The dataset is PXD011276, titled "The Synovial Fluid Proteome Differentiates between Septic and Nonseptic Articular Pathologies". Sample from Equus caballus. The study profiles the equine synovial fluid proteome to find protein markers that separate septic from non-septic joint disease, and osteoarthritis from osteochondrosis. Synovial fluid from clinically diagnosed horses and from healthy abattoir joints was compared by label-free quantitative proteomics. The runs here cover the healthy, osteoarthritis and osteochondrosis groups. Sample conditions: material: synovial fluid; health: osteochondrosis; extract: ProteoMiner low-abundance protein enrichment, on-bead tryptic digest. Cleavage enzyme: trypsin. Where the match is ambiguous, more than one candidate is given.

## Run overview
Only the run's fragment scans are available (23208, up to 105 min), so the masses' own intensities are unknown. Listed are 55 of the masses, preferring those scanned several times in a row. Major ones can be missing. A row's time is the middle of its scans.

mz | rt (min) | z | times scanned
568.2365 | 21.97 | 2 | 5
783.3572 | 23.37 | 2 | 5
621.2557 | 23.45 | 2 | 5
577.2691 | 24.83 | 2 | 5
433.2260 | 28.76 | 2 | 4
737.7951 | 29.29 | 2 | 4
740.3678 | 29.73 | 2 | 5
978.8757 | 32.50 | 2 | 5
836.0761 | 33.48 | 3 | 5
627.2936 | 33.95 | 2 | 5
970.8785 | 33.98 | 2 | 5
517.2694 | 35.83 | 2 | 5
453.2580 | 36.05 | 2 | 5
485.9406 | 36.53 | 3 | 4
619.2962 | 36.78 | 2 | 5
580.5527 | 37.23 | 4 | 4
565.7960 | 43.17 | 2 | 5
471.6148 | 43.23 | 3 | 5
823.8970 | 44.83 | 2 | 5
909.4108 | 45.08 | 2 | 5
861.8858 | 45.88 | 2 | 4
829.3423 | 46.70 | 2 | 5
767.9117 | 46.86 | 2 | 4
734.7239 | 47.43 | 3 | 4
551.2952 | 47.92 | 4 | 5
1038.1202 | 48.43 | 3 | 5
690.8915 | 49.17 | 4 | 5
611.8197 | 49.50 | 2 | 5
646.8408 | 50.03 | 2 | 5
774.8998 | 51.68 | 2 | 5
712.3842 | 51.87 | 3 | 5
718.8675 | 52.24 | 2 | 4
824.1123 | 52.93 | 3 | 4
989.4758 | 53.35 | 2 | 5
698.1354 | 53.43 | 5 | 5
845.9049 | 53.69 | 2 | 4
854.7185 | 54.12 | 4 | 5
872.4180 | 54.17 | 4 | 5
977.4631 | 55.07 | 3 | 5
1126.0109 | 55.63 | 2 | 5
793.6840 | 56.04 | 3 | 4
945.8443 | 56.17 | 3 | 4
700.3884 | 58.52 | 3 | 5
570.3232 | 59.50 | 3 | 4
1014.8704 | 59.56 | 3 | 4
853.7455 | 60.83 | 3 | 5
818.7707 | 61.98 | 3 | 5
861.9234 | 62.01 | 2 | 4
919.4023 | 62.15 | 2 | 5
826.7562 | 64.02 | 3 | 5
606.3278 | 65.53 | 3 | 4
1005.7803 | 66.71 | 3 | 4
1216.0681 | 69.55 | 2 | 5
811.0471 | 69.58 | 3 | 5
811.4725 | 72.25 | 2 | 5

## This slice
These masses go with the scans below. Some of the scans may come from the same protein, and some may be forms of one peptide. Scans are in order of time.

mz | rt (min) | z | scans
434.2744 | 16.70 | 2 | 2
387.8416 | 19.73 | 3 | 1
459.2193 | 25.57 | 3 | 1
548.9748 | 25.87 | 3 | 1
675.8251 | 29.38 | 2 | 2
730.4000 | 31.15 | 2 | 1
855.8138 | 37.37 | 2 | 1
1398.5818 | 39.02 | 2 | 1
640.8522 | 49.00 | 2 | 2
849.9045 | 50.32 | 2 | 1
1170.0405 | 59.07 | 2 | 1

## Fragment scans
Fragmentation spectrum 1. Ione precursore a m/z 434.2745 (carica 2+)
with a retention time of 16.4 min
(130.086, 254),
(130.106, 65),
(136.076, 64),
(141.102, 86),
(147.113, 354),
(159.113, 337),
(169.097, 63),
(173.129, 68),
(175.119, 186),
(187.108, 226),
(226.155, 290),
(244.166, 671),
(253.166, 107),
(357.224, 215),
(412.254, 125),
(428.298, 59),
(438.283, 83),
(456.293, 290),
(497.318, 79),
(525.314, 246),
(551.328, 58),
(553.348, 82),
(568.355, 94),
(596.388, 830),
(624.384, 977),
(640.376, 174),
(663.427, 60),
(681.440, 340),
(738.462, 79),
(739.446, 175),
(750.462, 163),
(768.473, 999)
Peaks accounted for: 147.11 (y1 +K), 244.17 (y2 +P), 412.25 (y4 +PA), 568.36 (y5 +R), 681.44 (y6 +I), 768.47 (y7 +S), 187.11 (b2 +VS), 456.29 (b4 +IR), 553.35 (b5 +P), 624.38 (b6 +A), 130.09 (y1-NH3), 226.16 (y2-H2O), 551.33 (y5-NH3), 750.46 (y7-H2O), 169.10 (b2-H2O), 438.28 (b4-H2O), 159.11 (a2), 428.30 (a4), 596.39 (a6), 357.22 (internal SIR)
Best candidate: VSIRPAPK
Confidence: 0.99
From: Complement C3 (C3, A0A9L0RG95)

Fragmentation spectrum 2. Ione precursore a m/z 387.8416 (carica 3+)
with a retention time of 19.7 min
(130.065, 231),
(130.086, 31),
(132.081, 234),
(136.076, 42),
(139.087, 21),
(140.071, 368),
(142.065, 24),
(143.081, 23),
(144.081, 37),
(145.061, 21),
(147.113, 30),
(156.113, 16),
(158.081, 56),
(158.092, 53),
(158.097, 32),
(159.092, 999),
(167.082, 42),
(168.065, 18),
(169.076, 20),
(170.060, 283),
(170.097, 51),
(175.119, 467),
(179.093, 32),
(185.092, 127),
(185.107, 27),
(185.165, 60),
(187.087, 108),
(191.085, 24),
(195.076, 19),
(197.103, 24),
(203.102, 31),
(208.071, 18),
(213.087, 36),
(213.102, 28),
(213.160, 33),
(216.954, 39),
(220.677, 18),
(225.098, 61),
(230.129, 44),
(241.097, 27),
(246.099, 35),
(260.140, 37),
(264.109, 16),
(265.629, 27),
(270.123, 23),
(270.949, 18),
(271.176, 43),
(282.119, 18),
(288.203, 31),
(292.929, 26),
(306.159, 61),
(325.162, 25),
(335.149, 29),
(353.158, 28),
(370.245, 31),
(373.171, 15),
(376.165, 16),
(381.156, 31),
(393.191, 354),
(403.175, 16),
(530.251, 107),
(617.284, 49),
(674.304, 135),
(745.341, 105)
Peaks accounted for: 175.12 (y1 +R), 306.16 (y2 +M), 393.19 (y3 +S), 530.25 (y4 +H), 265.63 (y4 2+), 617.28 (y5 +S), 674.30 (y6 +G), 745.34 (y7 +A), 373.17 (y7 2+), 158.09 (y1-NH3), 376.17 (y3-NH3), 213.09 (b2-H2O), 203.10 (a2), 145.06 (internal GS), 197.10 (internal SH-CO), 225.10 (internal SH), 264.11 (internal GSH-H2O), 282.12 (internal GSH), 353.16 (internal AGSH), 159.09 (imm W)
Best candidate: ETWAGSHSMR
Confidence: 0.99
From: Ig-like domain-containing protein (A0A3Q2HJE2)

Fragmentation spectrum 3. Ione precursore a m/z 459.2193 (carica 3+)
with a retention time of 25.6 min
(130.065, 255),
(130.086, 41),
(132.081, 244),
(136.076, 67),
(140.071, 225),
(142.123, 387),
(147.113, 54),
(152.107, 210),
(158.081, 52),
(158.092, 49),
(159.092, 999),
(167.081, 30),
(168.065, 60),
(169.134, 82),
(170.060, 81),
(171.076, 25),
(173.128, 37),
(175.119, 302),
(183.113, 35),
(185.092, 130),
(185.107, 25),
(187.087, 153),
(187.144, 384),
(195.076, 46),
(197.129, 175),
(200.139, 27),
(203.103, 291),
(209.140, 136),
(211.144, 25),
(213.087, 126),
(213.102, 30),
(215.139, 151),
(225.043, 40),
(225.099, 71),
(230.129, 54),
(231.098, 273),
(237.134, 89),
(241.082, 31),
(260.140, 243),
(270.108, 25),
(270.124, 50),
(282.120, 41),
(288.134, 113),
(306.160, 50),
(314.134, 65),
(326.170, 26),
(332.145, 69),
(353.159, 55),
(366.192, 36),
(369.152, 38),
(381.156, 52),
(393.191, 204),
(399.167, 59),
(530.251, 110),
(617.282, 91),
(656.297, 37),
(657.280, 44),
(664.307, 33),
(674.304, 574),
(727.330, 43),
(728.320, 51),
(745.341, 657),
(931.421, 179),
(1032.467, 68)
Against scan 2, the neutral mass is about 214.13 Da heavier. Shared peaks include scan 2's y1, y2, y3, y4, y5, y6 and y7.
Peaks accounted for: 175.12 (y1 +R), 306.16 (y2 +M), 393.19 (y3 +S), 530.25 (y4 +H), 617.28 (y5 +S), 674.30 (y6 +G), 745.34 (y7 +A), 931.42 (y8 +W), 1032.47 (y9 +T), 215.14 (b2 +LT), 158.09 (y1-NH3), 656.30 (y6-H2O), 657.28 (y6-NH3), 727.33 (y7-H2O), 728.32 (y7-NH3), 197.13 (b2-H2O), 326.17 (b3-H2O), 187.14 (a2), 203.10 (internal TE-CO), 213.09 (internal TE-H2O), 225.10 (internal SH), 231.10 (internal TE), 260.14 (internal TW-CO), 270.12 (internal TW-H2O), 282.12 (internal GSH), 288.13 (internal TW), 314.13 (internal TET-H2O), 332.15 (internal TET), 353.16 (internal AGSH), 369.15 (internal GSHS), 159.09 (imm W)
Best candidate: LTETWAGSHSMR
Confidence: 0.99
From: Ig-like domain-containing protein (A0A3Q2HJE2)

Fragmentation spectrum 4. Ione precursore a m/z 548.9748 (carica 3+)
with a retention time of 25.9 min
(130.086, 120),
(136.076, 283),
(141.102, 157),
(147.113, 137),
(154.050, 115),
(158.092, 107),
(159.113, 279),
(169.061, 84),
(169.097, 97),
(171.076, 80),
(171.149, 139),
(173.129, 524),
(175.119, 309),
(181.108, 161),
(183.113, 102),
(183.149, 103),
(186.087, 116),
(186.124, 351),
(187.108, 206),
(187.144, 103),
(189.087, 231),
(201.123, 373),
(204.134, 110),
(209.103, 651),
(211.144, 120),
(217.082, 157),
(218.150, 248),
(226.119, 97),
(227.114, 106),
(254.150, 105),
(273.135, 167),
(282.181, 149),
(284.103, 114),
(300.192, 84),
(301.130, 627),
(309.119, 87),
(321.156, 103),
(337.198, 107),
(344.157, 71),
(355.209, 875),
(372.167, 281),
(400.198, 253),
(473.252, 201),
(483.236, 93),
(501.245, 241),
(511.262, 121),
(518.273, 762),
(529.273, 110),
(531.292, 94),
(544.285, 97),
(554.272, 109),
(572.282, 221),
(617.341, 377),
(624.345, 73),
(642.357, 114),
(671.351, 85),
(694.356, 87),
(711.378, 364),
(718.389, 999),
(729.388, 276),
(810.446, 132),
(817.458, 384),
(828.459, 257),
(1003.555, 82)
Peaks accounted for: 147.11 (y1 +K), 218.15 (y2 +A), 355.21 (y3 +H), 518.27 (y4 +Y), 617.34 (y5 +V), 718.39 (y6 +T), 817.46 (y7 +V), 1003.56 (y9 +SV), 186.12 (b2 +GK), 529.27 (b6), 642.36 (b7 +L), 729.39 (b8 +S), 828.46 (b9 +V), 130.09 (y1-NH3), 201.12 (y2-NH3), 337.20 (y3-H2O), 501.25 (y4-NH3), 169.10 (b2-NH3), 226.12 (b3-NH3), 511.26 (b6-H2O), 624.35 (b7-H2O), 711.38 (b8-H2O), 810.45 (b9-H2O), 158.09 (internal GQ-CO), 159.11 (internal SV-CO), 181.11 (internal HA-CO), 186.09 (internal GQ), 187.11 (internal SV), 209.10 (internal HA), 273.14 (internal YH-CO), 282.18 (internal LSV-H2O), 300.19 (internal LSV), 301.13 (internal YH), 344.16 (internal GQGT), 372.17 (internal YHA), 400.20 (internal VYH), 136.08 (imm Y)
Best candidate: GKGQGTLSVVTVYHAK
Confidence: 0.99
From: Complement C3 (C3, A0A9L0RG95)

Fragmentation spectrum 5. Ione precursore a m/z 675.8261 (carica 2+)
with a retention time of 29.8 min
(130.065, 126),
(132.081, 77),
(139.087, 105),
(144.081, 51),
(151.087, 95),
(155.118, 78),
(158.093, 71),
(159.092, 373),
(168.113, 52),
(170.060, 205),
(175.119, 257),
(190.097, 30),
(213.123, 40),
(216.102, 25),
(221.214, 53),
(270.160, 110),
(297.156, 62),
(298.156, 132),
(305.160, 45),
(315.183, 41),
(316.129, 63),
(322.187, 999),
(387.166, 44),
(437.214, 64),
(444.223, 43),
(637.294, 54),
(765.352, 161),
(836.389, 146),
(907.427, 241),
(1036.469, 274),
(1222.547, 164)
Peaks accounted for: 175.12 (y1 +R), 322.19 (y2 +F), 437.21 (y3 +D), 637.29 (y5 +AE), 765.35 (y7 +GA), 836.39 (y8 +A), 907.43 (y9 +A), 1036.47 (y10 +E), 1222.55 (y11 +W), 315.18 (b2 +KW), 444.22 (b3 +E), 158.09 (y1-NH3), 305.16 (y2-NH3), 298.16 (b2-NH3), 316.13 (internal WE), 387.17 (internal WEA), 159.09 (imm W)
Best candidate: KWEAAGAAEDFR
Confidence: 0.99
From: a variant or close relative of Ig-like domain-containing protein (A0A3Q2HJE2)

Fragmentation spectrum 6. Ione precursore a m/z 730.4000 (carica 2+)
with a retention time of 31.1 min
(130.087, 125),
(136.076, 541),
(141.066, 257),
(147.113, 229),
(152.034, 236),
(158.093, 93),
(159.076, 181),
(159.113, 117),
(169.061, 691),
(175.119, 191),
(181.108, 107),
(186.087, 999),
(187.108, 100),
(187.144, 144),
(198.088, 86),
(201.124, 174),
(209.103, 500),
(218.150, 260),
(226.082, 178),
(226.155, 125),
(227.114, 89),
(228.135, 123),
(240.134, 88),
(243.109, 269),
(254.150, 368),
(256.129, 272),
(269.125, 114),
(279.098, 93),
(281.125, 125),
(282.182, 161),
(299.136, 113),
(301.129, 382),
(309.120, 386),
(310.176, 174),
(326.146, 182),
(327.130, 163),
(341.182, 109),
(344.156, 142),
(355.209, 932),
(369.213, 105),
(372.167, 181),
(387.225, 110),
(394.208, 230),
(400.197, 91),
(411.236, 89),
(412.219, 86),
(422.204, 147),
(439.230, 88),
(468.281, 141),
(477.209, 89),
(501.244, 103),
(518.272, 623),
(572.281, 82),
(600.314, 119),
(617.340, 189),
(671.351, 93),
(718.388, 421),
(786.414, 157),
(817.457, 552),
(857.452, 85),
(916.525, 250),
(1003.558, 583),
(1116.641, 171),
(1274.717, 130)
Against scan 4, this peptide measures about 185.12 Da lighter. Recurring here: scan 4's y1, y2, y3, y4, y5, y6, y7 and y9. Shifted by that mass: scan 4's b6 to 344.16 (b4 here).
Peaks accounted for: 147.11 (y1 +K), 218.15 (y2 +A), 355.21 (y3 +H), 518.27 (y4 +Y), 617.34 (y5 +V), 718.39 (y6 +T), 817.46 (y7 +V), 916.53 (y8 +V), 1003.56 (y9 +S), 1116.64 (y10 +L), 1274.72 (y12 +GT), 186.09 (b2 +GQ), 243.11 (b3 +G), 344.16 (b4 +T), 130.09 (y1-NH3), 201.12 (y2-NH3), 501.24 (y4-NH3), 600.31 (y5-NH3), 169.06 (b2-NH3), 226.08 (b3-NH3), 326.15 (b4-H2O), 327.13 (b4-NH3), 439.23 (b5-H2O), 158.09 (a2), 141.07 (internal GT-H2O), 159.08 (internal GT), 159.11 (internal SV-CO), 181.11 (internal HA-CO), 187.11 (internal SV), 209.10 (internal HA), 301.13 (internal YH), 372.17 (internal YHA), 387.23 (internal SVVT), 400.20 (internal VYH), 136.08 (imm Y)
Best candidate: GQGTLSVVTVYHAK
Confidence: 0.99
From: Complement C3 (C3, A0A9L0RG95)

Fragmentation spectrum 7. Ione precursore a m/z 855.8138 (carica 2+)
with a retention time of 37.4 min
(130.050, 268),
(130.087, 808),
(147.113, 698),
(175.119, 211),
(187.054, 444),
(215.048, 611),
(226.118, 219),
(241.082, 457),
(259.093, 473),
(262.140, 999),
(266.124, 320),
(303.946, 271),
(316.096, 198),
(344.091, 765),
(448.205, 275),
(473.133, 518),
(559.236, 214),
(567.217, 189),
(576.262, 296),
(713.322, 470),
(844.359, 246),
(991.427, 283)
Peaks accounted for: 147.11 (y1 +K), 262.14 (y2 +D), 448.21 (y4 +AD), 576.26 (y5 +Q), 713.32 (y6 +H), 844.36 (y7 +M), 991.43 (y8 +F), 215.05 (b2 +C[+39.9949]A), 344.09 (b3 +E), 473.13 (b4 +E), 130.09 (y1-NH3), 559.24 (y5-NH3), 187.05 (a2), 316.10 (a3), 241.08 (internal EE-H2O), 259.09 (internal EE), 266.12 (internal HQ)
Best candidate: C[+39.9949]AEESC[+57.0215]FMHQADDK
Confidence: 0.75
From: Complement C3 (C3, A0A9L0RG95), if the peptide is right

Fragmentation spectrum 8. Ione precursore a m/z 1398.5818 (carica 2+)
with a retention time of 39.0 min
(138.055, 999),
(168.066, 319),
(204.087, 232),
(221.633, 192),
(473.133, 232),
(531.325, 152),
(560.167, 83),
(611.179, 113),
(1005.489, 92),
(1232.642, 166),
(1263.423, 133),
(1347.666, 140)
Peaks accounted for: 531.33 (y4), 1005.49 (y8), 1232.64 (y10 +KV), 1347.67 (y11 +D), 473.13 (b4), 560.17 (b5 +S), 1263.42 (b10)
Best candidate: C[+39.9949]AEESC[+57.0215]FMHQADDKVTEEDRLDK
Confidence: 0.35
From: Complement C3 (C3, A0A9L0RG95), if the peptide is right

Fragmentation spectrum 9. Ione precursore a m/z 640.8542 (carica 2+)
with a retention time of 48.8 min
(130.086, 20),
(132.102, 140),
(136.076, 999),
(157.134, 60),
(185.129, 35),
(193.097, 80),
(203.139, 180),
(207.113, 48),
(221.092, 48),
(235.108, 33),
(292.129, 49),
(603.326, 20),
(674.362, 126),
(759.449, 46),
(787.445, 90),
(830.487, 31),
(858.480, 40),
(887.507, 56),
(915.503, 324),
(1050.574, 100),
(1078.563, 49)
Peaks accounted for: 132.10 (y1 +L), 203.14 (y2 +A), 603.33 (b5), 674.36 (b6 +A), 787.45 (b7 +I), 858.48 (b8 +A), 915.50 (b9 +G), 1078.56 (b10 +Y), 185.13 (y2-H2O), 759.45 (a7), 830.49 (a8), 887.51 (a9), 1050.57 (a10), 193.10 (internal GY-CO), 207.11 (internal YA-CO), 221.09 (internal GY), 235.11 (internal YA), 292.13 (internal AGY), 136.08 (imm Y)
Best candidate: RPYSVAIAGYAL
Confidence: 0.99
From: Complement C3 (C3, A0A9L0RG95)

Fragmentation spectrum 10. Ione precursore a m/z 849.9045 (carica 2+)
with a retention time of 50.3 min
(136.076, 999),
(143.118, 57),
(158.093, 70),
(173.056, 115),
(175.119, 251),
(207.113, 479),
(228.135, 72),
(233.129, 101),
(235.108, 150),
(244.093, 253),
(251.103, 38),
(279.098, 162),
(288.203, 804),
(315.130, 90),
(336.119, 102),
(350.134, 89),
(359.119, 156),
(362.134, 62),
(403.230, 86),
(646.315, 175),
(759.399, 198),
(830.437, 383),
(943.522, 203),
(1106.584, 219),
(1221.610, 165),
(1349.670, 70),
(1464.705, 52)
Peaks accounted for: 175.12 (y1 +R), 288.20 (y2 +L), 403.23 (y3 +D), 646.32 (y5 +NE), 759.40 (y6 +L), 830.44 (y7 +A), 943.52 (y8 +I), 1106.58 (y9 +Y), 1221.61 (y10 +D), 1349.67 (y12 +GA), 1464.71 (y13 +D), 235.11 (b2 +AY), 350.13 (b3 +D), 158.09 (y1-NH3), 207.11 (a2), 173.06 (internal DG), 228.14 (internal LN), 244.09 (internal NE), 251.10 (internal YD-CO), 279.10 (internal YD), 336.12 (internal YDG), 359.12 (internal NED), 136.08 (imm Y)
Best candidate: AYDGADYIALNEDLR
Confidence: 0.50
Other possibilities: AYDGADYLALNEDLR (prob. 0.50)
Mass alone cannot separate the I and L versions.
From: Ig-like domain-containing protein (A0A3Q2HJE2)

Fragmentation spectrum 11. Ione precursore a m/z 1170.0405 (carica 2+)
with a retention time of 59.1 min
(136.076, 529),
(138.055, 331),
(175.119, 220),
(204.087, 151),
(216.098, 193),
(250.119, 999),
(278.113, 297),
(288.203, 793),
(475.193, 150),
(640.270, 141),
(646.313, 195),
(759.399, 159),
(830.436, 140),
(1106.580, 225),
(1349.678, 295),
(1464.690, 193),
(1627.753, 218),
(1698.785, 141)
Peaks accounted for: 175.12 (y1 +R), 288.20 (y2 +L), 646.31 (y5 +NED), 759.40 (y6 +L), 830.44 (y7 +A), 1106.58 (y9 +YL), 1349.68 (y12 +GAD), 1464.69 (y13 +D), 1627.75 (y14 +Y), 1698.79 (y15 +A), 136.08 (imm Y)
Best candidate: YWQYAYDGADYLALNEDLR
Confidence: 0.50
Other possibilities: YWQYAYDGADYIALNEDLR (prob. 0.50)
Mass alone cannot separate the I and L versions.
From: a variant or close relative of Ig-like domain-containing protein (A0A3Q2HJE2)

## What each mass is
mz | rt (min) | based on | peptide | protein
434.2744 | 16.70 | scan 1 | VSIRPAPK | Complement C3 (A0A9L0RG95)
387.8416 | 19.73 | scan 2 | ETWAGSHSMR | Ig-like domain-containing protein (A0A3Q2HJE2)
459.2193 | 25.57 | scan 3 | LTETWAGSHSMR | Ig-like domain-containing protein (A0A3Q2HJE2)
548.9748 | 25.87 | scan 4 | GKGQGTLSVVTVYHAK | Complement C3 (A0A9L0RG95)
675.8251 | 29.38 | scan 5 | KWEAAGAAEDFR | a variant or close relative of Ig-like domain-containing protein (A0A3Q2HJE2)
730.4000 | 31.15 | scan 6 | GQGTLSVVTVYHAK | Complement C3 (A0A9L0RG95)
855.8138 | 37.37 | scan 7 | C[+39.9949]AEESC[+57.0215]FMHQADDK (uncertain) | Complement C3 (A0A9L0RG95), if the peptide is right
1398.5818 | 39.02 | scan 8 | C[+39.9949]AEESC[+57.0215]FMHQADDKVTEEDRLDK (only a guess) | Complement C3 (A0A9L0RG95), if the peptide is right
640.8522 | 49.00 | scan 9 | RPYSVAIAGYAL | Complement C3 (A0A9L0RG95)
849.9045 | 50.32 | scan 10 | AYDGADYIALNEDLR (I or L uncertain) | Ig-like domain-containing protein (A0A3Q2HJE2)
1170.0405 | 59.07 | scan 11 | YWQYAYDGADYLALNEDLR (I or L uncertain) | a variant or close relative of Ig-like domain-containing protein (A0A3Q2HJE2)

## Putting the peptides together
- Scans 1, 4, 6 and 9: 4 peptides of Complement C3 (C3, A0A9L0RG95). These scans cover residues 1258-1269, 1409-1424 and 1438-1445 of its 1736 residues. Scans 7 and 8 may belong here too.
- Scans 2, 3, 5, 10 and 11: 5 peptides of Ig-like domain-containing protein (A0A3Q2HJE2) or of its close relatives.